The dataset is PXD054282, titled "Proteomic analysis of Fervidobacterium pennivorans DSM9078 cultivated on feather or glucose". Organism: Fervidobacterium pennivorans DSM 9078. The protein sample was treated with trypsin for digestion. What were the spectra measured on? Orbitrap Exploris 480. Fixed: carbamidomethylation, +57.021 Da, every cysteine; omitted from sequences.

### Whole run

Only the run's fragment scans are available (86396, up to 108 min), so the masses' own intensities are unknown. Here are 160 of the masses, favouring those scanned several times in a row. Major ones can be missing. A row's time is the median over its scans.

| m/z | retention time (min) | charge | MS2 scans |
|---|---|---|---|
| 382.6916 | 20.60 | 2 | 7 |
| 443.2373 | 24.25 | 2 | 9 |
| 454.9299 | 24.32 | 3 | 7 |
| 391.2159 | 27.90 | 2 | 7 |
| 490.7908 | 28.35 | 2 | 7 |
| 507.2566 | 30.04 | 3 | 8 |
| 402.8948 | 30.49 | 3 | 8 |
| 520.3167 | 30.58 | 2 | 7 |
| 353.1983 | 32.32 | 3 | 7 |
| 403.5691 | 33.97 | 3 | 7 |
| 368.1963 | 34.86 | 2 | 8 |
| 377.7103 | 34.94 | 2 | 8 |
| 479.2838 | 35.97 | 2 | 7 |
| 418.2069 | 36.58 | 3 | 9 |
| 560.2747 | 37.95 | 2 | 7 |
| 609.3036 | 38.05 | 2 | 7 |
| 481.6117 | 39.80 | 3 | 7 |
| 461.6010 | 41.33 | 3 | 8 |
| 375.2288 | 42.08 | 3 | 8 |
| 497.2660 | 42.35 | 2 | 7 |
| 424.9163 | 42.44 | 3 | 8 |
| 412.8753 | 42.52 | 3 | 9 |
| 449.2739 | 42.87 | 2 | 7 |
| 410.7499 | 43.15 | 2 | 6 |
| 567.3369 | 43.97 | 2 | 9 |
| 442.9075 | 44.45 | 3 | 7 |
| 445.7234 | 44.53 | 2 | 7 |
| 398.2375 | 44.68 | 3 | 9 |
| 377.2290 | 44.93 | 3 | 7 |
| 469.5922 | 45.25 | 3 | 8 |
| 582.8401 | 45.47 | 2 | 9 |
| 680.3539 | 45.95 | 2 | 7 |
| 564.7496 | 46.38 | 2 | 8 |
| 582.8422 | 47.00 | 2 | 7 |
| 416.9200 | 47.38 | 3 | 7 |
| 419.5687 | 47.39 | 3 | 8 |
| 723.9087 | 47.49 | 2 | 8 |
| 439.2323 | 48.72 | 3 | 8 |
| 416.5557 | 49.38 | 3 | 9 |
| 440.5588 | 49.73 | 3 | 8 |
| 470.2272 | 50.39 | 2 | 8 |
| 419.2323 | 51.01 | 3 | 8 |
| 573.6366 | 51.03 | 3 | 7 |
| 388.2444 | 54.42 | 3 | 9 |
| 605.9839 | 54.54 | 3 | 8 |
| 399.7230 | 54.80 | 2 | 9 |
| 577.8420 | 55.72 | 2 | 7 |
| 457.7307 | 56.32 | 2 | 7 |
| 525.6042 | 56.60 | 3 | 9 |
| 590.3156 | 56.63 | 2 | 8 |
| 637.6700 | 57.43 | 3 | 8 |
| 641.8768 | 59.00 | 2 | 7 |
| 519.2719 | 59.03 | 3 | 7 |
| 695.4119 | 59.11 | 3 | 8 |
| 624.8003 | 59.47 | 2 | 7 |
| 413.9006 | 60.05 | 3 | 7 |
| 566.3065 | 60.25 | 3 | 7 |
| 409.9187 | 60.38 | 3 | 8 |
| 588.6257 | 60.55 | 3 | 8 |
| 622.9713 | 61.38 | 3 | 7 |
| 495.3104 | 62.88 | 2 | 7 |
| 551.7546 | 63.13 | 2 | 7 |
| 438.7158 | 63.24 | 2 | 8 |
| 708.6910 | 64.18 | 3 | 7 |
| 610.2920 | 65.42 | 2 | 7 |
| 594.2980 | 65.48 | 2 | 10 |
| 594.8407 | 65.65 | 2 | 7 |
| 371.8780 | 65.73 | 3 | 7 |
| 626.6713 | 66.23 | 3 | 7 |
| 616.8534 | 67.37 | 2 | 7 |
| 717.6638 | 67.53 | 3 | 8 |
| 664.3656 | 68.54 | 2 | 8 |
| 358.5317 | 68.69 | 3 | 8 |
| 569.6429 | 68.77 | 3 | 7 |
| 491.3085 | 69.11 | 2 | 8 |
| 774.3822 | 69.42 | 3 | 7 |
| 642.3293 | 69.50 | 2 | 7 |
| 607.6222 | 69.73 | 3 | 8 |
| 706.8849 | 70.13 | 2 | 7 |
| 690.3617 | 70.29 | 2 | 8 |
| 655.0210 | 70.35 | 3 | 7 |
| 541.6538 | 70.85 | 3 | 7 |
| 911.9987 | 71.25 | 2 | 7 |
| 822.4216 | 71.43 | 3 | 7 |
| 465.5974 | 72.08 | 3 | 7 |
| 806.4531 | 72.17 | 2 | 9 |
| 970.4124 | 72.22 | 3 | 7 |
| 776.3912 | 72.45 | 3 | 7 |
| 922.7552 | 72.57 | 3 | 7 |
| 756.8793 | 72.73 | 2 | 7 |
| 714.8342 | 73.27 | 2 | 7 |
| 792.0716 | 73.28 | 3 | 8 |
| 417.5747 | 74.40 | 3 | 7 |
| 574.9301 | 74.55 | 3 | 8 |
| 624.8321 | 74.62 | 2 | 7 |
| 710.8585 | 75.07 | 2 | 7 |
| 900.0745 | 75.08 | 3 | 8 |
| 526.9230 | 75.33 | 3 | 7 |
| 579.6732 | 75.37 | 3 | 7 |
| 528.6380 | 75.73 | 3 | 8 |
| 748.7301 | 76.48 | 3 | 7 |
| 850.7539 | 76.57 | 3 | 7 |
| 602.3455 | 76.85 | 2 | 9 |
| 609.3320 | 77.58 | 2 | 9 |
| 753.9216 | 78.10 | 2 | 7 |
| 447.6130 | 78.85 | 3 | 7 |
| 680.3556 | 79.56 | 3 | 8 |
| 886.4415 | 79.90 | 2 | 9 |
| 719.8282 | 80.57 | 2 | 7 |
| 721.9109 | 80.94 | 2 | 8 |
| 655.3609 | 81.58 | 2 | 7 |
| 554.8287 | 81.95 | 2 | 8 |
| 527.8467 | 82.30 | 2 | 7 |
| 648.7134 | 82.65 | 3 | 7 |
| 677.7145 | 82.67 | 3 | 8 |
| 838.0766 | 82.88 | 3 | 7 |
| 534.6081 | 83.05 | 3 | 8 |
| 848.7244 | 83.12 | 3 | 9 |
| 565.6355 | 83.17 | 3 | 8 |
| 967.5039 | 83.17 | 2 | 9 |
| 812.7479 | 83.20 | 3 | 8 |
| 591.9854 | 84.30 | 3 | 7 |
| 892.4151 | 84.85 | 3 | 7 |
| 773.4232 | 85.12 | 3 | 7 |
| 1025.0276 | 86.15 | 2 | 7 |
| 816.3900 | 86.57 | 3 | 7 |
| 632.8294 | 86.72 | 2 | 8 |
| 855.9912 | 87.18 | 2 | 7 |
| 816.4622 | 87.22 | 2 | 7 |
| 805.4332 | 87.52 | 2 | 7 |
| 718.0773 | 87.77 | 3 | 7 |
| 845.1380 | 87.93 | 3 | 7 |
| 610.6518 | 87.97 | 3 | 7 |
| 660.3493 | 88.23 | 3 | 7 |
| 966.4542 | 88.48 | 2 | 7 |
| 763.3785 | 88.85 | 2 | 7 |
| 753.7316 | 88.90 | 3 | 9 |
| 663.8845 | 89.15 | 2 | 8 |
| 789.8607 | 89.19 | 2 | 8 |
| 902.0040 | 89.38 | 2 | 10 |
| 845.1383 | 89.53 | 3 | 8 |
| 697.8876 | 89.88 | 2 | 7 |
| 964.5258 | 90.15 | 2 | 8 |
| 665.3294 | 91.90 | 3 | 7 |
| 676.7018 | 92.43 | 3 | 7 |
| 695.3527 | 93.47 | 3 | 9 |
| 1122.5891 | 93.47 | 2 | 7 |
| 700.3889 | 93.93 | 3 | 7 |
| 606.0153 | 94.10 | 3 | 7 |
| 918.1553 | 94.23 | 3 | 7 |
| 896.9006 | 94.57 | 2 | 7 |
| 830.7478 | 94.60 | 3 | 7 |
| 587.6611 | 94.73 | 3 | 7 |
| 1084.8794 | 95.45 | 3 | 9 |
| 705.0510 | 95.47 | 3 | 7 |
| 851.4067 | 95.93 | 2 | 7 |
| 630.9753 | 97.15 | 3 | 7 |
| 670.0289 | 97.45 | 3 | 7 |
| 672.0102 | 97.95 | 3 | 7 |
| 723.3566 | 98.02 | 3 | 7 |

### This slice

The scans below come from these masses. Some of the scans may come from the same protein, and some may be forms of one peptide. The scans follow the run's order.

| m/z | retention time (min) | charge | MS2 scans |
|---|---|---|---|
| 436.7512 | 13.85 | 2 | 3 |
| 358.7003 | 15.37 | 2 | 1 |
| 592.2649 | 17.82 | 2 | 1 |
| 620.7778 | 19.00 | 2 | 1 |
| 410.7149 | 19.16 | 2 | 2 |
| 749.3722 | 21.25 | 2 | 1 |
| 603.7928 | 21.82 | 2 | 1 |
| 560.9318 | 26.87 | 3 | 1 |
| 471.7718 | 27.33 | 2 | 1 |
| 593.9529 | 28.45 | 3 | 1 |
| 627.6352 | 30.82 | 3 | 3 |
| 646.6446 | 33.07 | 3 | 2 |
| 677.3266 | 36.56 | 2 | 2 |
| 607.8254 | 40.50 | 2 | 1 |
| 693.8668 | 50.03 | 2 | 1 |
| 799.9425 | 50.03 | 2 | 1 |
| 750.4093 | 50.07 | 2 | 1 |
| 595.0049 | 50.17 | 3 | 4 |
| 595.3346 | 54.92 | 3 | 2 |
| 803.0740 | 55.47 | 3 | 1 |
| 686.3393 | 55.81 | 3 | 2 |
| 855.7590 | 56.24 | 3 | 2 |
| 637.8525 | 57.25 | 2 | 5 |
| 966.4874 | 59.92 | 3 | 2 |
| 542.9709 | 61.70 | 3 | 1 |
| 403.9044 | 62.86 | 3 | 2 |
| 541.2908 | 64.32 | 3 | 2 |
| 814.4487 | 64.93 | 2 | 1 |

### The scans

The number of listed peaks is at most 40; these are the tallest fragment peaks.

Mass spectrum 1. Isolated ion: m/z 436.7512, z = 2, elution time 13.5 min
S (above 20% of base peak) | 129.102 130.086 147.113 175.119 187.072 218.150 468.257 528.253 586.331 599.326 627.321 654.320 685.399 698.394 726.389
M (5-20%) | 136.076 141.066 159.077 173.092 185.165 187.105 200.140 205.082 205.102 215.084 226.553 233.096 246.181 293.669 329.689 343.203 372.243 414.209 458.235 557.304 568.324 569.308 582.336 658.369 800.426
Ranking:
  RGAENVVK (near certain)
Explained peaks: y1 +K 147.113, y2 +V 246.181, b4 414.209, b5 +N 528.253, b6 +V 627.321, b7 +V 726.389, y1-H2O 129.102, y1-NH3 130.086, a6 599.326, a7 698.394

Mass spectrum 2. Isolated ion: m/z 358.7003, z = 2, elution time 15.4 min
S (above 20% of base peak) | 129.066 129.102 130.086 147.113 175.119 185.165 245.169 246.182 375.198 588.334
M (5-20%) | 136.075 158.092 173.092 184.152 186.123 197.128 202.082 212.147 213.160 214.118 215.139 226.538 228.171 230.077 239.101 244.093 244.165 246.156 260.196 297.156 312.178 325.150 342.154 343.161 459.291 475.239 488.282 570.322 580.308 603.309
Ranking:
  GAENVVK (very likely)
Explained peaks: y1 +K 147.113, y2 +V 246.182, y4 +NV 459.291, y5 +E 588.334, b2 +GA 129.066, y1-H2O 129.102, y1-NH3 130.086, y2-H2O 228.171, y5-H2O 570.322, int(ENV-H2O) 325.150, int(ENV) 343.161

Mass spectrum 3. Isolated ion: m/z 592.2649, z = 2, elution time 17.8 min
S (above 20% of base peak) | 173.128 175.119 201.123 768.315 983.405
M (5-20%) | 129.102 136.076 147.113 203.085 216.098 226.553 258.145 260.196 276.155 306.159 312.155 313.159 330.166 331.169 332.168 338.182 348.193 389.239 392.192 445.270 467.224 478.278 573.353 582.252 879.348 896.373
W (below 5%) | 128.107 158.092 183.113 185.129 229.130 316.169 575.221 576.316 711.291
Ranking:
  TVSQGEDEYR (near certain)
Explained peaks: y1 +R 175.119, y2 +Y 338.182, y3 +E 467.224, y4 +D 582.252, y5 +E 711.291, y6 +G 768.315, y7 +Q 896.373, y8 +S 983.405, b2 +TV 201.123, y1-NH3 158.092, y7-NH3 879.348, b2-H2O 183.113, a2 173.128, int(SQ) 216.098, imm Y 136.076

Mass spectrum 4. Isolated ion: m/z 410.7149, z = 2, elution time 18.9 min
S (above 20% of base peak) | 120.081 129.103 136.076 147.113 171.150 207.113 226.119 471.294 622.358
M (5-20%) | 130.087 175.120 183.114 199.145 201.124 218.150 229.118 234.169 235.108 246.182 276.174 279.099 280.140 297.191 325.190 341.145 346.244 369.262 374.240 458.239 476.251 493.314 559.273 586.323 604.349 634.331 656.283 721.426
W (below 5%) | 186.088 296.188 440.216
Ranking:
  AYDPQVK (near certain)
Explained peaks: y1 +K 147.113, y2 +V 246.182, y3 +Q 374.240, y4 +P 471.294, y5 +D 586.323, b2 +AY 235.108, y1-H2O 129.103, y1-NH3 130.087, a2 207.113, int(PQ) 226.119, int(YD) 279.099, int(PQV) 325.190, int(DPQ) 341.145, int(DPQV) 440.216, imm Y 136.076

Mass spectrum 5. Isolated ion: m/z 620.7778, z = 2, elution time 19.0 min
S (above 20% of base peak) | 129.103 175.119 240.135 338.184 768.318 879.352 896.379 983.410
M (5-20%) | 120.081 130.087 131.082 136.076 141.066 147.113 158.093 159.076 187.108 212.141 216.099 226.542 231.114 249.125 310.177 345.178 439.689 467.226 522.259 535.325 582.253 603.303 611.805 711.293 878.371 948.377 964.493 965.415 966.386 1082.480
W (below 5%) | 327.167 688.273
Relative to scan 3, the neutral mass is about 57.03 Da heavier. Recurring here: scan 3's y1, y2, y3, y4, y5, y6, y7 and y8.
Ranking:
  GTVSQGEDEYR (near certain)
Explained peaks: y1 +R 175.119, y2 +Y 338.184, y3 +E 467.226, y4 +D 582.253, y5 +E 711.293, y6 +G 768.318, y7 +Q 896.379, y8 +S 983.410, y9 +V 1082.480, b2 +GT 159.076, b4 +VS 345.178, y1-NH3 158.093, y7-H2O 878.371, y7-NH3 879.352, y7-H2O 2+ 439.689, y8-NH3 966.386, b2-H2O 141.066, b3-H2O 240.135, b4-H2O 327.167, a2 131.082, int(VS) 187.108, int(SQ) 216.099, imm Y 136.076

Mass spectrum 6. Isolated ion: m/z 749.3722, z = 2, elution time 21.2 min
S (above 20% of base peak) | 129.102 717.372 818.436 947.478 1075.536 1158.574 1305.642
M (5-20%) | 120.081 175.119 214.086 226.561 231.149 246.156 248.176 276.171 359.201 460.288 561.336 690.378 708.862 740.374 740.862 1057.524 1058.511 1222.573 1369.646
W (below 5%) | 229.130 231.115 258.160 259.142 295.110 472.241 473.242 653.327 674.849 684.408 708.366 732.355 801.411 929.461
Ranking:
  KFM(+15.99)QEQETTIAR (near certain)
Explained peaks: y1 +R 175.119, y2 +A 246.156, y4 +TI 460.288, y5 +T 561.336, y6 +E 690.378, y7 +Q 818.436, y8 +E 947.478, y9 +Q 1075.536, y10 +M(+15.99) 1222.573, y11 +F 1369.646, b2 +KF 276.171, y2-NH3 229.130, y7-NH3 801.411, y8-H2O 929.461, y9-H2O 1057.524, y9-NH3 1058.511, y10-CH4SO 1158.574, y11-CH4SO 1305.642, b2-H2O 258.160, b2-NH3 259.142, a2 248.176, precursor-CH4SO 2+ 717.372, precursor-H2O 2+ 740.374, precursor-NH3 2+ 740.862, int(FM(+15.99)) 295.110, imm F 120.081

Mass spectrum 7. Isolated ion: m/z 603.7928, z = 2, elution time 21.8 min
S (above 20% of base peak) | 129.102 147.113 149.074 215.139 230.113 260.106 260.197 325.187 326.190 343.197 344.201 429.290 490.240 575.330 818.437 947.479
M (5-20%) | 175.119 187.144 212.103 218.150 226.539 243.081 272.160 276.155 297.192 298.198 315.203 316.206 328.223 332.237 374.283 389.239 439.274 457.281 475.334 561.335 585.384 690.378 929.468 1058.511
Against scan 6, the neutral mass is about 291.16 Da lighter. Shared peaks include scan 6's y1, y5, y6, y7 and y8.
Ranking:
  MQEQETTIAR (near certain)
Explained peaks: y1 +R 175.119, y5 561.335, y6 +E 690.378, y7 +Q 818.437, y8 +E 947.479, b2 +MQ 260.106, y8-H2O 929.468, y9-NH3 1058.511, b2-NH3 243.081

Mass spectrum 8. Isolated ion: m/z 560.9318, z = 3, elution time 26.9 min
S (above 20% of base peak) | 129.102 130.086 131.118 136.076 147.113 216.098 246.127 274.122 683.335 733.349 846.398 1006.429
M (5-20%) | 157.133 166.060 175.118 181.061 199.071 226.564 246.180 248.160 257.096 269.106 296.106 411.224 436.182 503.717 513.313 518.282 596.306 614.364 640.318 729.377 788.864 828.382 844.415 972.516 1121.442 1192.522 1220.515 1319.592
Ranking:
  SQGEDEYRGAENVVK (very likely)
Explained peaks: y1 +K 147.113, y2 +V 246.180, y9 2+ 518.282, y11 2+ +DE 640.318, y13 2+ +GE 733.349, b2 +SQ 216.098, y1-H2O 129.102, y1-NH3 130.086, y14-NH3 2+ 788.864, b2-NH3 199.071, imm Y 136.076

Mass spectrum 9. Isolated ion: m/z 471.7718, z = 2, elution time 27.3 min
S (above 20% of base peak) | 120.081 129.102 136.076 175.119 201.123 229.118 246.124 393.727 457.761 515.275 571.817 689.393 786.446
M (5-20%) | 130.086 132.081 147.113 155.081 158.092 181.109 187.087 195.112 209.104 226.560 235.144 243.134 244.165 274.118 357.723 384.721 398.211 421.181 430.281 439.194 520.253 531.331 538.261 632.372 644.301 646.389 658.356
Ranking:
  GVPGTTAAIR (near certain)
Explained peaks: y1 +R 175.119, y4 +AAI 430.281, y6 +TT 632.372, y7 +G 689.393, y8 +P 786.446, y8 2+ 393.727, y1-NH3 158.092, y8-H2O 2+ 384.721, a2 129.102

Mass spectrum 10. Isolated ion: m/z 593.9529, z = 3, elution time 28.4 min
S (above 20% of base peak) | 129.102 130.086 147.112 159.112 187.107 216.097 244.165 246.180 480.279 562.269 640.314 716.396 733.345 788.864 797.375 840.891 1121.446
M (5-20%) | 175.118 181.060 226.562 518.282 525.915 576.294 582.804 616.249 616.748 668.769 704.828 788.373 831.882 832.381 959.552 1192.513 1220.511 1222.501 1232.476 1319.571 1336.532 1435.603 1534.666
Compared with scan 8, this peptide measures about 99.06 Da heavier. The peaks in common include scan 8's y1, y2, y9 2+, y11 2+ and y13 2+.
Ranking:
  VSQGEDEYRGAENVVK (near certain)
Explained peaks: y1 +K 147.112, y2 +V 246.180, y7 716.396, y9 2+ +YR 518.282, y10 2+ +E 582.804, y11 2+ +D 640.314, y13 2+ +GE 733.345, y14 2+ +Q 797.375, y15 2+ +S 840.891, b2 +VS 187.107, b6 616.249, b11 1192.513, b13 +EN 1435.603, b14 +V 1534.666, y1-H2O 129.102, y1-NH3 130.086, y14-H2O 2+ 788.373, y14-NH3 2+ 788.864, y15-H2O 2+ 831.882, y15-NH3 2+ 832.381, a2 159.112, int(SQ) 216.097

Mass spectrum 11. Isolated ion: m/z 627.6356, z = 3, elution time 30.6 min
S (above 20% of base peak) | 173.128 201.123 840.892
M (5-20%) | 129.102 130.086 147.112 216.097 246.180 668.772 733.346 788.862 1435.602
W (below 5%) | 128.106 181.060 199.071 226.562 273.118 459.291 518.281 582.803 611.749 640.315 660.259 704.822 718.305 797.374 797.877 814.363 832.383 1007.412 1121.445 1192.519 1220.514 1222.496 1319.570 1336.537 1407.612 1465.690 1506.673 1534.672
Compared with scan 10, this peptide measures about 101.05 Da heavier. Shared peaks include scan 10's y1, y2, y9 2+, y10 2+, y11 2+, y13 2+, y14 2+ and y15 2+.
Ranking:
  TVSQGEDEYRGAENVVK (near certain)
Explained peaks: y1 +K 147.112, y2 +V 246.180, y3 2+ +V 173.128, y4 +N 459.291, y9 2+ 518.281, y10 2+ +E 582.803, y11 2+ +D 640.315, y13 +GE 1465.690, y13 2+ 733.346, y14 2+ +Q 797.374, y15 2+ +S 840.892, b2 +TV 201.123, y1-H2O 129.102, y1-NH3 130.086, y14-NH3 2+ 788.862, y15-NH3 2+ 832.383, int(SQ) 216.097, int(SQG) 273.118, y14 2+ isotope 797.877

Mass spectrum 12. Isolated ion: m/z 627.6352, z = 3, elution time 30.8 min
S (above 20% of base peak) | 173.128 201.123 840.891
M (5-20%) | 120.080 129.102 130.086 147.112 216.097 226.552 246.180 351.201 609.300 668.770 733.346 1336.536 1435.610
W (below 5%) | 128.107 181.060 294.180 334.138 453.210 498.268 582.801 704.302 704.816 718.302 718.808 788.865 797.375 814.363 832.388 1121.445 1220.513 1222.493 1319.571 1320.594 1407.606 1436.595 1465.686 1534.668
The same precursor as scan 11 and at about the same time. Shared peaks include that scan's y1, y2, y3 2+, y10 2+, y13, y13 2+, y14 2+ and y15 2+.
Ranking:
  TVSQGEDEYRGAENVVK (very likely)
Explained peaks: y1 +K 147.112, y2 +V 246.180, y3 2+ +V 173.128, y10 2+ 582.801, y13 +GED 1465.686, y13 2+ 733.346, y14 2+ +Q 797.375, y15 2+ +S 840.891, b2 +TV 201.123, y1-H2O 129.102, y1-NH3 130.086, y14-NH3 2+ 788.865, int(SQ) 216.097

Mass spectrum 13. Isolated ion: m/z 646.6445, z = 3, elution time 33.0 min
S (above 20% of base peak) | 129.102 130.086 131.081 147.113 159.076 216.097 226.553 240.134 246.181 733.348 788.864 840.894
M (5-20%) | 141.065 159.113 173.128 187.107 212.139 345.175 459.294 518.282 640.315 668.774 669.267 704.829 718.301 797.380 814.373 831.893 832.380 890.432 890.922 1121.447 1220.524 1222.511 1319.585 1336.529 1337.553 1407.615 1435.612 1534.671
Relative to scan 11, this peptide measures about 57.03 Da heavier. Recurring here: that scan's y2, y3 2+, y4, y9 2+, y11 2+, y13 2+, y14 2+ and y15 2+.
Ranking:
  GTVSQGEDEYRGAENVVK (near certain)
Explained peaks: y1 +K 147.113, y2 +V 246.181, y3 2+ +V 173.128, y4 +N 459.294, y9 2+ 518.282, y11 2+ +DE 640.315, y12 2+ +E 704.829, y13 2+ +G 733.348, y14 2+ +Q 797.380, y15 2+ +S 840.894, y16 2+ +V 890.432, b2 +GT 159.076, b4 +VS 345.175, y1-H2O 129.102, y1-NH3 130.086, y14-NH3 2+ 788.864, y15-H2O 2+ 831.893, y15-NH3 2+ 832.380, b2-H2O 141.065, b3-H2O 240.134, a2 131.081, int(VS-CO) 159.113, int(VS) 187.107, int(SQ) 216.097

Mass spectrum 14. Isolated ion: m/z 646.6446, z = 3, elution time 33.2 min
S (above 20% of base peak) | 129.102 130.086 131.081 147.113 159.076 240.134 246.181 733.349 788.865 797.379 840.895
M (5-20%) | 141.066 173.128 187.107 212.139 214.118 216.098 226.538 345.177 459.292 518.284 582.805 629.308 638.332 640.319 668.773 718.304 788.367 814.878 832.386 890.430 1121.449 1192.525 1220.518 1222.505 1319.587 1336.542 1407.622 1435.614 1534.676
The same precursor as scan 13 and at about the same time. The peaks in common include that scan's y3 2+, y4, y9 2+, y11 2+, y13 2+, y14 2+, y15 2+ and y16 2+.
Ranking:
  GTVSQGEDEYRGAENVVK (near certain)
Explained peaks: y1 +K 147.113, y2 +V 246.181, y3 2+ +V 173.128, y4 +N 459.292, y9 2+ 518.284, y10 2+ +E 582.805, y11 2+ +D 640.319, y13 2+ +GE 733.349, y14 2+ +Q 797.379, y15 2+ +S 840.895, y16 2+ +V 890.430, b2 +GT 159.076, b4 +VS 345.177, y1-H2O 129.102, y1-NH3 130.086, y14-H2O 2+ 788.367, y14-NH3 2+ 788.865, y15-NH3 2+ 832.386, b2-H2O 141.066, b3-H2O 240.134, a2 131.081, int(VS) 187.107, int(NV) 214.118, int(SQ) 216.098

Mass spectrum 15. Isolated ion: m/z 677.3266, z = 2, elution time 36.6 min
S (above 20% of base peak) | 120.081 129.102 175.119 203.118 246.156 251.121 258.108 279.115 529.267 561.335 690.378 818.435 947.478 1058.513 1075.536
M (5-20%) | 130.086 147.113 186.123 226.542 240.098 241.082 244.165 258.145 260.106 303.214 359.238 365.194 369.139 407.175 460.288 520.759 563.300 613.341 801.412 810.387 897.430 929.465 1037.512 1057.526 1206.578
Relative to scan 7, the neutral mass is about 147.07 Da heavier. Shared peaks include scan 7's y1, y5, y6, y7 and y8. Moved by the same mass: that scan's b2 to 407.175 (b3 here).
Ranking:
  FMQEQETTIAR (near certain)
Explained peaks: y1 +R 175.119, y2 +A 246.156, y3 +I 359.238, y4 +T 460.288, y5 +T 561.335, y6 +E 690.378, y7 +Q 818.435, y8 +E 947.478, y9 +Q 1075.536, y10 +M 1206.578, b2 +FM 279.115, b3 +Q 407.175, y7-NH3 801.412, y8-H2O 929.465, y9-H2O 1057.526, y9-NH3 1058.513, y9-H2O 2+ 529.267, a2 251.121, int(QE-H2O) 240.098, int(QE) 258.108, int(MQ) 260.106, imm F 120.081

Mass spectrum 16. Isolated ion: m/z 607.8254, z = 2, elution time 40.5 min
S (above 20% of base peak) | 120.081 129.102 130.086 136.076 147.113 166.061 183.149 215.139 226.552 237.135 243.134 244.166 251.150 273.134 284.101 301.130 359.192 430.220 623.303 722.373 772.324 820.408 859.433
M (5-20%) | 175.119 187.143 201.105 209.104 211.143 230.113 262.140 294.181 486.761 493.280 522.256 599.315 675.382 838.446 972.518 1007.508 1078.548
Ranking:
  EIIHVTYPDK (near certain)
Explained peaks: y1 +K 147.113, y2 +D 262.140, y3 +P 359.192, y4 +Y 522.256, y5 +T 623.303, y6 +V 722.373, y7 +H 859.433, y7 2+ 430.220, y8 +I 972.518, y8 2+ 486.761, b2 +EI 243.134, b4 +IH 493.280, y1-H2O 129.102, y1-NH3 130.086, b6-H2O 675.382, b7-H2O 838.446, a2 215.139, precursor-NH3 2+ 599.315, int(HV) 237.135, int(IH) 251.150, imm Y 136.076

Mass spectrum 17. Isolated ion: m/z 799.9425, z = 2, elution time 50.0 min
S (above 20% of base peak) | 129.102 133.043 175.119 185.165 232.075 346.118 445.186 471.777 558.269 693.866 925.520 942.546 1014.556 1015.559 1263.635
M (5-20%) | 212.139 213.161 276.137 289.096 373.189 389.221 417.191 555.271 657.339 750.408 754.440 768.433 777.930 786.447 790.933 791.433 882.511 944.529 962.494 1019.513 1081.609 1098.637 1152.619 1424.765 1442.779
Ranking:
  VICQGVPGTTAAIRR (near certain)
Explained peaks: y1 +R 175.119, y9 942.546, y9 2+ 471.777, y11 +GV 1098.637, y13 2+ +CQ 693.866, y14 2+ +I 750.408, b2 +VI 213.161, b3 +C 373.189, b5 +QG 558.269, b6 +V 657.339, b14 1424.765, y9-NH3 925.520, y11-NH3 1081.609, a2 185.165, precursor-H2O 2+ 790.933, precursor-NH3 2+ 791.433, int(CQ) 289.096, int(CQG) 346.118, int(CQGV) 445.186, imm C(cam) 133.043

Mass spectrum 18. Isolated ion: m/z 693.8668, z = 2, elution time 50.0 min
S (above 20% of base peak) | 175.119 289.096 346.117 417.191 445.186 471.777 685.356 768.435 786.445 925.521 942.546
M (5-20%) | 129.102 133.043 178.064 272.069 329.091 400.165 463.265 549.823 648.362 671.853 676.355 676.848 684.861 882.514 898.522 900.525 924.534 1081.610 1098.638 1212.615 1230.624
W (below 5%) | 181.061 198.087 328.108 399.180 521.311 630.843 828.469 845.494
Against scan 17, the neutral mass is about 212.15 Da lighter. Recurring here: that scan's y1, y9, y9 2+ and y11. Shifted by that mass: scan 17's b5 to 346.117 (b3 here), b6 to 445.186 (b4 here), b14 to 1212.615 (b12 here).
Ranking:
  CQGVPGTTAAIRR (very likely)
Explained peaks: y1 +R 175.119, y8 845.494, y9 +P 942.546, y9 2+ 471.777, y10 2+ +V 521.311, y11 +G 1098.638, y11 2+ 549.823, b2 +CQ 289.096, b3 +G 346.117, b4 +V 445.186, b12 1212.615, y8-NH3 828.469, y9-H2O 924.534, y9-NH3 925.521, y9-NH3 2+ 463.265, y11-NH3 1081.610, b2-NH3 272.069, b3-H2O 328.108, b3-NH3 329.091, a1 133.043, a4 417.191, precursor-H2O 2+ 684.861, precursor-NH3 2+ 685.356

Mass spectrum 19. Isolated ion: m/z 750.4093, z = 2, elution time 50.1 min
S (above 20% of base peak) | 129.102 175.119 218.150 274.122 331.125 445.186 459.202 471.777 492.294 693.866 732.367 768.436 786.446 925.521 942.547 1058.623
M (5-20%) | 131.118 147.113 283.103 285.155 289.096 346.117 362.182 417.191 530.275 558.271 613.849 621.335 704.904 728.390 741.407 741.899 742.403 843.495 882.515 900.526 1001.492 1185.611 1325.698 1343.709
Relative to scan 17, this peptide measures about 99.07 Da lighter. The peaks in common include scan 17's y1, y9, y9 2+ and y13 2+. Moved by the same mass: that scan's b3 to 274.122 (b2 here), b5 to 459.202 (b4 here), b6 to 558.271 (b5 here), b14 to 1325.698 (b13 here).
Ranking:
  ICQGVPGTTAAIRR (very likely)
Explained peaks: y1 +R 175.119, y9 942.547, y9 2+ 471.777, y12 2+ +QGV 613.849, y13 2+ +C 693.866, b2 +IC 274.122, b4 +QG 459.202, b5 +V 558.271, b13 1325.698, y9-NH3 925.521, a5 530.275, precursor-H2O 2+ 741.407, precursor-NH3 2+ 741.899, int(QGV) 285.155, int(CQ) 289.096, int(CQG) 346.117, int(CQGV) 445.186, precursor-NH3 2+ isotope 742.403

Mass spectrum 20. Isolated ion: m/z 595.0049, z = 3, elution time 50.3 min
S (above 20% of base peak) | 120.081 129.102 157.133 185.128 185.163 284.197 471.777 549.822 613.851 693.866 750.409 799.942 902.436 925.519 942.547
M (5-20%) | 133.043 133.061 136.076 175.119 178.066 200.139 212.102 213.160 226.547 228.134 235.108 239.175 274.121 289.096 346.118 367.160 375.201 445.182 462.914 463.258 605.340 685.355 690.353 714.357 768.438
Compared with scan 17, this peptide measures about 184.12 Da heavier. Shared peaks include that scan's y1, y9, y9 2+, y13 2+ and y14 2+.
Ranking:
  AIVICQGVPGTTAAIRR (very likely)
Explained peaks: y1 +R 175.119, y9 942.547, y9 2+ 471.777, y11 2+ +GV 549.822, y12 2+ +Q 613.851, y13 2+ +C 693.866, y14 2+ +I 750.409, y15 2+ +V 799.942, b2 +AI 185.128, b3 +V 284.197, y9-NH3 925.519, y12-NH3 2+ 605.340, y13-NH3 2+ 685.355, a2 157.133, int(IV-CO) 185.163, int(IV) 213.160, int(IC) 274.121, int(CQ) 289.096, int(CQG) 346.118, imm C(cam) 133.043

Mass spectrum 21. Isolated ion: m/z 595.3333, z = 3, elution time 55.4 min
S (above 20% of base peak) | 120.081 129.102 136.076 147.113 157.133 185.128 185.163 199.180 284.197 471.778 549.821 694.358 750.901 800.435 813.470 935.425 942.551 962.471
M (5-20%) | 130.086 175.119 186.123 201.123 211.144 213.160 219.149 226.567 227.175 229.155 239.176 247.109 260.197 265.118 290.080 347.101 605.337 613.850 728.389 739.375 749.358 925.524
Relative to scan 20, the neutral mass is about 0.99 Da heavier. Recurring here: scan 20's b2, b3, y1, y9, y9 2+ and y11 2+. Moved by the same mass, divided by the ion's charge: that scan's y13 2+ to 694.358, y14 2+ to 750.901, y15 2+ to 800.435.
Ranking:
  AIVICQ(+0.98)GVPGTTAAIRR (very likely)
Explained peaks: y1 +R 175.119, y9 942.551, y9 2+ 471.778, y11 2+ +GV 549.821, y13 2+ +CQ(+0.98) 694.358, y14 2+ +I 750.901, y15 2+ +V 800.435, b2 +AI 185.128, b3 +V 284.197, y9-NH3 925.524, y12-H2O 2+ 605.337, a2 157.133, int(IV-CO) 185.163, int(IV) 213.160, int(CQ(+0.98)) 290.080, int(CQ(+0.98)G) 347.101

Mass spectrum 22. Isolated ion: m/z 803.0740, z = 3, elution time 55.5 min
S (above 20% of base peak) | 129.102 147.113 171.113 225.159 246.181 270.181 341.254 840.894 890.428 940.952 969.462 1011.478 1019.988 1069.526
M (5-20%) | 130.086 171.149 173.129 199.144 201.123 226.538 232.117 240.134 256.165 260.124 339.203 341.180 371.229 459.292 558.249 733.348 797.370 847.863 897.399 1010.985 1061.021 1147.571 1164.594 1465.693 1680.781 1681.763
Compared with scan 14, this peptide measures about 469.29 Da heavier. Shared peaks include scan 14's y1, y2, y3 2+, y4, y13 2+, y14 2+, y15 2+ and y16 2+.
Ranking:
  IGVVTGTVSQGEDEYRGAENVVK (near certain)
Explained peaks: y1 +K 147.113, y2 +V 246.181, y3 2+ +V 173.129, y4 +N 459.292, y10 1164.594, y13 +GED 1465.693, y13 2+ 733.348, y14 2+ +Q 797.370, y15 +S 1680.781, y15 2+ 840.894, y16 2+ +V 890.428, y17 2+ +T 940.952, y18 2+ +G 969.462, y19 2+ +T 1019.988, y20 2+ +V 1069.526, y22 2+ +GV 1147.571, b2 +IG 171.113, b3 +V 270.181, y1-H2O 129.102, y1-NH3 130.086, y19-H2O 2+ 1010.985, y19-NH3 2+ 1011.478, int(VV-CO) 171.149, int(VV) 199.144, int(VT) 201.123, int(GVV) 256.165, int(TGT) 260.124

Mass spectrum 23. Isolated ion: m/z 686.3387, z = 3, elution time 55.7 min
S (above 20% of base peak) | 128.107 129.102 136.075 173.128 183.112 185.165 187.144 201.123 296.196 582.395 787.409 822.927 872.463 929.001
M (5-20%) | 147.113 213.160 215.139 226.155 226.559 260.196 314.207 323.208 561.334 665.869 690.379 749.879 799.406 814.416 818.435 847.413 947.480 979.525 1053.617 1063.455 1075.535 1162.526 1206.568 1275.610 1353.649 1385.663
Against scan 15, the neutral mass is about 703.36 Da heavier. Shared peaks include that scan's y5, y6, y7, y8, y9 and y10.
Ranking:
  VTYPDKFMQEQETTIAR (near certain)
Explained peaks: y5 561.334, y6 +E 690.379, y7 +Q 818.435, y8 +E 947.480, y9 +Q 1075.535, y10 +M 1206.568, y11 +F 1353.649, y14 2+ +PDK 847.413, b2 +VT 201.123, b2-H2O 183.112, a2 173.128, imm Y 136.075

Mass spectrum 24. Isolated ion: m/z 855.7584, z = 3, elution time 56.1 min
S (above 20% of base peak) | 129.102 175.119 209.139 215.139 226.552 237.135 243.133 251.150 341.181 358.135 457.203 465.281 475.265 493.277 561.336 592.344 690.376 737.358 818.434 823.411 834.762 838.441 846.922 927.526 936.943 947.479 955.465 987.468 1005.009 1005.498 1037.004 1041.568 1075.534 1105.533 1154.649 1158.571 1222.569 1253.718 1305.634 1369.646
Compared with scan 6, the neutral mass is about 1067.52 Da heavier. The peaks in common include scan 6's y1, y5, y6, y7, y8, y9, y10 and y11.
Ranking:
  EIIHVTYPDKFM(+15.99)QEQETTIAR (near certain)
Explained peaks: y1 +R 175.119, y5 561.336, y6 +E 690.376, y7 +Q 818.434, y8 +E 947.479, y9 +Q 1075.534, y10 +M(+15.99) 1222.569, y11 +F 1369.646, y15 2+ 936.943, y16 2+ +T 987.468, y17 2+ +V 1037.004, y18 2+ +H 1105.533, b2 +EI 243.133, b4 +IH 493.277, b5 +V 592.344, y10-CH4SO 1158.571, y11-CH4SO 1305.634, y16-CH4SO 2+ 955.465, y17-CH4SO 2+ 1005.009, b4-H2O 475.265, b7-H2O 838.441, b12-NH3 2+ 737.358, a2 215.139, a4 465.281, int(HV-CO) 209.139, int(HV) 237.135, int(IH) 251.150, int(PDK) 341.181

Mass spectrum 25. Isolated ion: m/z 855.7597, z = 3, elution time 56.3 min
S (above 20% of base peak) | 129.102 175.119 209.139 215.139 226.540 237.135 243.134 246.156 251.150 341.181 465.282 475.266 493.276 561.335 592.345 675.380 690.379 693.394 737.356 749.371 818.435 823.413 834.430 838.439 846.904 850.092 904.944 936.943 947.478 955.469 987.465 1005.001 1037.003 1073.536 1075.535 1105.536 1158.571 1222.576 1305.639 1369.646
The same precursor as scan 24 and at about the same time. The peaks in common include scan 24's y8, y9, y10, y11, y15 2+, y16 2+, y17 2+ and y18 2+.
Ranking:
  EIIHVTYPDKFM(+15.99)QEQETTIAR (near certain)
Explained peaks: y1 +R 175.119, y2 +A 246.156, y5 +TTI 561.335, y6 +E 690.379, y7 +Q 818.435, y8 +E 947.478, y9 +Q 1075.535, y10 +M(+15.99) 1222.576, y11 +F 1369.646, y12 2+ +K 749.371, y15 2+ +YPD 936.943, y16 2+ +T 987.465, y17 2+ +V 1037.003, y18 2+ +H 1105.536, b2 +EI 243.134, b4 +IH 493.276, b5 +V 592.345, b6 +T 693.394, y10-CH4SO 1158.571, y11-CH4SO 1305.639, y14-NH3 2+ 846.904, y15-CH4SO 2+ 904.944, y16-CH4SO 2+ 955.469, y17-CH4SO 2+ 1005.001, y18-CH4SO 2+ 1073.536, b4-H2O 475.266, b6-H2O 675.380, b7-H2O 838.439, b12-NH3 2+ 737.356, a2 215.139, a4 465.282, precursor-CH4SO 3+ 834.430, precursor-NH3 3+ 850.092, int(HV-CO) 209.139, int(HV) 237.135, int(IH) 251.150, int(PDK) 341.181

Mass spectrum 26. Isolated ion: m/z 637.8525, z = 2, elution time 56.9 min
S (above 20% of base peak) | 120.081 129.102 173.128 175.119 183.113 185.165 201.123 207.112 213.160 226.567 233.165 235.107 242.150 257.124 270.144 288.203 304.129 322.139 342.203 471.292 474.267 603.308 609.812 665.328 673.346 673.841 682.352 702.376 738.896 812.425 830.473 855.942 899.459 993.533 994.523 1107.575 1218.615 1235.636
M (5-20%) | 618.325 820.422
Ranking:
  IVELAYDPQVK (very likely)
Explained peaks: y4 471.292, y7 +AYD 820.422, b2 +IV 213.160, b3 +E 342.203, y1-H2O 129.102, a2 185.165
Probable second peptide in the scan: ISSFIQQNYKVEGELR (3+), giving y1 175.119, b2 201.123, y2 288.203, y4 474.267, y5 603.308, y6 702.376, y7 830.473, y8 993.533, y9 1107.575, y10 1235.636

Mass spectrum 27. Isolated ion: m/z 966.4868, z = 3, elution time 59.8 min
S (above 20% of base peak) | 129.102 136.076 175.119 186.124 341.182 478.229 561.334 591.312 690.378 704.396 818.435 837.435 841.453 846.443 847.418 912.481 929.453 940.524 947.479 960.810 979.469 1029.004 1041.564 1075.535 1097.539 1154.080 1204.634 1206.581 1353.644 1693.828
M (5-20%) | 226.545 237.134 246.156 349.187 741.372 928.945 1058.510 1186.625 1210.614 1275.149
Relative to scan 23, this peptide measures about 840.44 Da heavier. Recurring here: scan 23's y5, y6, y7, y8, y9, y10, y11 and y14 2+. Shifted by that mass: scan 23's b2 to 1041.564 (b9 here).
Ranking:
  YGKEIIHVTYPDKFMQEQETTIAR (near certain)
Explained peaks: y1 +R 175.119, y2 +A 246.156, y5 +TTI 561.334, y6 +E 690.378, y7 +Q 818.435, y8 +E 947.479, y9 +Q 1075.535, y10 +M 1206.581, y11 +F 1353.644, y12 2+ +K 741.372, y14 +PD 1693.828, y14 2+ 847.418, y15 2+ +Y 928.945, y16 2+ +T 979.469, y17 2+ +V 1029.004, y18 2+ +H 1097.539, y19 2+ +I 1154.080, y20 2+ +I 1210.614, y21 2+ +E 1275.149, b3 +YGK 349.187, b4 +E 478.229, b5 +I 591.312, b6 +I 704.396, b7 +H 841.453, b8 +V 940.524, b9 +T 1041.564, b10 +Y 1204.634, b14 2+ 846.443, y9-NH3 1058.510, b10-H2O 1186.625, b14-H2O 2+ 837.435, precursor-NH3 3+ 960.810, int(GK) 186.124, int(HV) 237.134, int(PDK) 341.182, imm Y 136.076, y15 2+ isotope 929.453

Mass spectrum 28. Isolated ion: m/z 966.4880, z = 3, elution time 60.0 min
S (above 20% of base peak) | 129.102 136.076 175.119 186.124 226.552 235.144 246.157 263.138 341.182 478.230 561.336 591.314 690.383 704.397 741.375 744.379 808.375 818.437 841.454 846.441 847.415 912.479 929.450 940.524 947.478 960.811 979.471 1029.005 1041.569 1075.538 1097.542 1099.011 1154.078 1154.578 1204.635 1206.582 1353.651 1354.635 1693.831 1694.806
Same precursor as scan 27 and at about the same time. Shared peaks include that scan's y11, y12 2+, y14, y14 2+, y16 2+, y17 2+, y18 2+ and y19 2+.
Ranking:
  YGKEIIHVTYPDKFMQEQETTIAR (near certain)
Explained peaks: y1 +R 175.119, y2 +A 246.157, y5 +TTI 561.336, y6 +E 690.383, y7 +Q 818.437, y8 +E 947.478, y9 +Q 1075.538, y10 +M 1206.582, y11 +F 1353.651, y12 2+ +K 741.375, y14 +PD 1693.831, y14 2+ 847.415, y16 2+ +TY 979.471, y17 2+ +V 1029.005, y18 2+ +H 1097.542, y19 2+ +I 1154.078, b4 478.230, b5 +I 591.314, b6 +I 704.397, b7 +H 841.454, b8 +V 940.524, b9 +T 1041.569, b10 +Y 1204.635, b14 2+ 846.441, precursor-NH3 3+ 960.811, int(GK) 186.124, int(PDK) 341.182, imm Y 136.076, y19 2+ isotope 1154.578

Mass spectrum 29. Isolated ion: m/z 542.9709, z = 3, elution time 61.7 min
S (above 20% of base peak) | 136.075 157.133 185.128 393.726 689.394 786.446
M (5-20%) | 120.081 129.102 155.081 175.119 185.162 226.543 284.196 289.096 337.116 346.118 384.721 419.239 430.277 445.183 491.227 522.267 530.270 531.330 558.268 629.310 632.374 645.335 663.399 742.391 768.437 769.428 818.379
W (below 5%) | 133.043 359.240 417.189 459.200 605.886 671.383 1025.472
Relative to scan 20, the neutral mass is about 156.10 Da lighter. The peaks in common include scan 20's b2, b3 and y1. Moved by the same mass, divided by the ion's charge: scan 20's y9 to 786.446 (y8 here), y9 2+ to 393.726 (y8 2+ here).
Ranking:
  AIVICQGVPGTTAAIR (near certain)
Explained peaks: y1 +R 175.119, y3 +AI 359.240, y4 +A 430.277, y5 +T 531.330, y6 +T 632.374, y7 +G 689.394, y8 +P 786.446, y8 2+ 393.726, b2 +AI 185.128, b3 +V 284.196, b7 742.391, y7-H2O 671.383, y8-H2O 768.437, y8-H2O 2+ 384.721, a2 157.133, int(PG) 155.081, int(CQ) 289.096, int(CQG) 346.118, int(CQGV) 445.183, int(ICQG) 459.200, imm C(cam) 133.043

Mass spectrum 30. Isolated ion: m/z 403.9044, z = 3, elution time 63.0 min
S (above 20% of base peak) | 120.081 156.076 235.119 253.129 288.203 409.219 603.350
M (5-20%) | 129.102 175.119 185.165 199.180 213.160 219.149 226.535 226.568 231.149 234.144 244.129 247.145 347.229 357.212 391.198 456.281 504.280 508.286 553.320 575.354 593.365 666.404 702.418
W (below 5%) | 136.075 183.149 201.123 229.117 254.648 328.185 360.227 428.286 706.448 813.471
Ranking:
  KDIVFVVGVPH (near certain)
Explained peaks: y1 +H 156.076, y2 +P 253.129, y4 +GV 409.219, y5 +V 508.286, y5 2+ 254.648, b2 +KD 244.129, b3 +I 357.212, b4 +V 456.281, b5 +F 603.350, b6 +V 702.418, y2-H2O 235.119, a4 428.286, a5 575.354, int(IV-CO) 185.165, int(DI-CO) 201.123, int(IV) 213.160, int(VF-CO) 219.149, int(DI) 229.117, int(VF) 247.145, int(DIV) 328.185, int(IVF) 360.227, imm F 120.081

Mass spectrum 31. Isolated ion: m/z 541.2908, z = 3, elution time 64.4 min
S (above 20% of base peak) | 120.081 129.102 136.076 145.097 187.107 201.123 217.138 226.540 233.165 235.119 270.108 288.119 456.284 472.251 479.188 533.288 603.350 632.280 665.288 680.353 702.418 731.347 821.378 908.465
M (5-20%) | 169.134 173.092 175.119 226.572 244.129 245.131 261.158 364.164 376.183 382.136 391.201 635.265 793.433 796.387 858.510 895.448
Relative to scan 30, the neutral mass is about 412.16 Da heavier. Shared peaks include scan 30's b2, b4, b5 and b6. Moved by the same mass: that scan's y2 to 665.288 (y6 here), y4 to 821.378 (y8 here).
Ranking:
  KDIVFVVGVPHEDPA (near certain)
Explained peaks: y2 +PA 187.107, y6 665.288, y8 +GV 821.378, b2 +KD 244.129, b4 +IV 456.284, b5 +F 603.350, b6 +V 702.418, b8 +VG 858.510, int(PHE) 364.164, int(HED) 382.136, int(PHED) 479.188, imm F 120.081

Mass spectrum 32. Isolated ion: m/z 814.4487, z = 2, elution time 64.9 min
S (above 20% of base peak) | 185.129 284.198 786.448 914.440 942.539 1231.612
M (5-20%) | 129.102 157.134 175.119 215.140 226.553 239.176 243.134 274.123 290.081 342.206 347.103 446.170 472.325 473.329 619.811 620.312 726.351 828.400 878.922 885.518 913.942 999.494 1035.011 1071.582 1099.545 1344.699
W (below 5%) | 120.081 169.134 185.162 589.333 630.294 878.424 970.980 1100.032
Relative to scan 29, this peptide measures about 0.99 Da heavier. The peaks in common include that scan's b2, b3, y1 and y8.
Ranking:
  AIVICQ(+0.98)GVPGTTAAIR (near certain)
Explained peaks: y1 +R 175.119, y8 786.448, y9 +V 885.518, y10 +G 942.539, y11 +Q(+0.98) 1071.582, y12 +C 1231.612, y13 +I 1344.699, b2 +AI 185.129, b3 +V 284.198, b7-NH3 726.351, a2 157.134, int(IC) 274.123, int(CQ(+0.98)) 290.081, int(CQ(+0.98)G) 347.103, int(CQ(+0.98)GV) 446.170

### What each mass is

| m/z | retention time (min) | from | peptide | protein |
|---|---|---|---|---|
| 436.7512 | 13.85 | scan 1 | RGAENVVK | DUF3798 domain-containing protein (H9UE05) |
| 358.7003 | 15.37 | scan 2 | GAENVVK | DUF3798 domain-containing protein (H9UE05) |
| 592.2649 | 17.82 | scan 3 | TVSQGEDEYR | DUF3798 domain-containing protein (H9UE05) |
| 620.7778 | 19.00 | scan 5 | GTVSQGEDEYR | DUF3798 domain-containing protein (H9UE05) |
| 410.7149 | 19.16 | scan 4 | AYDPQVK | DUF3798 domain-containing protein (H9UE05) |
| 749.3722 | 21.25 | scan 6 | KFM(+15.99)QEQETTIAR | DUF3798 domain-containing protein (H9UE05) |
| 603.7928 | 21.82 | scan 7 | MQEQETTIAR | DUF3798 domain-containing protein (H9UE05) |
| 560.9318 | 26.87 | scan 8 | SQGEDEYRGAENVVK | DUF3798 domain-containing protein (H9UE05) |
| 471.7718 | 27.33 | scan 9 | GVPGTTAAIR | DUF3798 domain-containing protein (H9UE05) |
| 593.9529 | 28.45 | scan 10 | VSQGEDEYRGAENVVK | DUF3798 domain-containing protein (H9UE05) |
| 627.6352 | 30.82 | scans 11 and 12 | TVSQGEDEYRGAENVVK | DUF3798 domain-containing protein (H9UE05) |
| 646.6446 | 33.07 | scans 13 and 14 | GTVSQGEDEYRGAENVVK | DUF3798 domain-containing protein (H9UE05) |
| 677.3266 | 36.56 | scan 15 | FMQEQETTIAR | DUF3798 domain-containing protein (H9UE05) |
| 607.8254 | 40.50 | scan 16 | EIIHVTYPDK | DUF3798 domain-containing protein (H9UE05) |
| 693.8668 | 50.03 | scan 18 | CQGVPGTTAAIRR | DUF3798 domain-containing protein (H9UE05) |
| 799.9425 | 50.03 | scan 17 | VICQGVPGTTAAIRR | DUF3798 domain-containing protein (H9UE05) |
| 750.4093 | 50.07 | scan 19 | ICQGVPGTTAAIRR | DUF3798 domain-containing protein (H9UE05) |
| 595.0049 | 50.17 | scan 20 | AIVICQGVPGTTAAIRR | DUF3798 domain-containing protein (H9UE05) |
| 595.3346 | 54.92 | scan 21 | AIVICQ(+0.98)GVPGTTAAIRR | DUF3798 domain-containing protein (H9UE05) |
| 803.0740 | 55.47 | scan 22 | IGVVTGTVSQGEDEYRGAENVVK | DUF3798 domain-containing protein (H9UE05) |
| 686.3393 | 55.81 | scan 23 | VTYPDKFMQEQETTIAR | DUF3798 domain-containing protein (H9UE05) |
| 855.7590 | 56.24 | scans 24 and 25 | EIIHVTYPDKFM(+15.99)QEQETTIAR | DUF3798 domain-containing protein (H9UE05) |
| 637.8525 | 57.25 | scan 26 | IVELAYDPQVK | DUF3798 domain-containing protein (H9UE05) |
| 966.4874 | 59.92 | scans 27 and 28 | YGKEIIHVTYPDKFMQEQETTIAR | DUF3798 domain-containing protein (H9UE05) |
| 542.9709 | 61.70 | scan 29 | AIVICQGVPGTTAAIR | DUF3798 domain-containing protein (H9UE05) |
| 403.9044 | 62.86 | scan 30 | KDIVFVVGVPH | DUF3798 domain-containing protein (H9UE05) |
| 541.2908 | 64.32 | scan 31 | KDIVFVVGVPHEDPA | DUF3798 domain-containing protein (H9UE05) |
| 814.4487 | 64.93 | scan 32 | AIVICQ(+0.98)GVPGTTAAIR | DUF3798 domain-containing protein (H9UE05) |

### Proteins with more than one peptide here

- Scans 1, 2, 3, 4, 5, 6, 7, 8, 9, 10, 11, 12, 13, 14, 15, 16, 17, 18, 19, 20, 21, 22, 23, 24, 25, 26, 27, 28, 29, 30, 31 and 32: 26 peptides of DUF3798 domain-containing protein (Ferpe_1690, H9UE05). These scans cover residues 25-47, 49-100 and 106-120 of its 371 residues.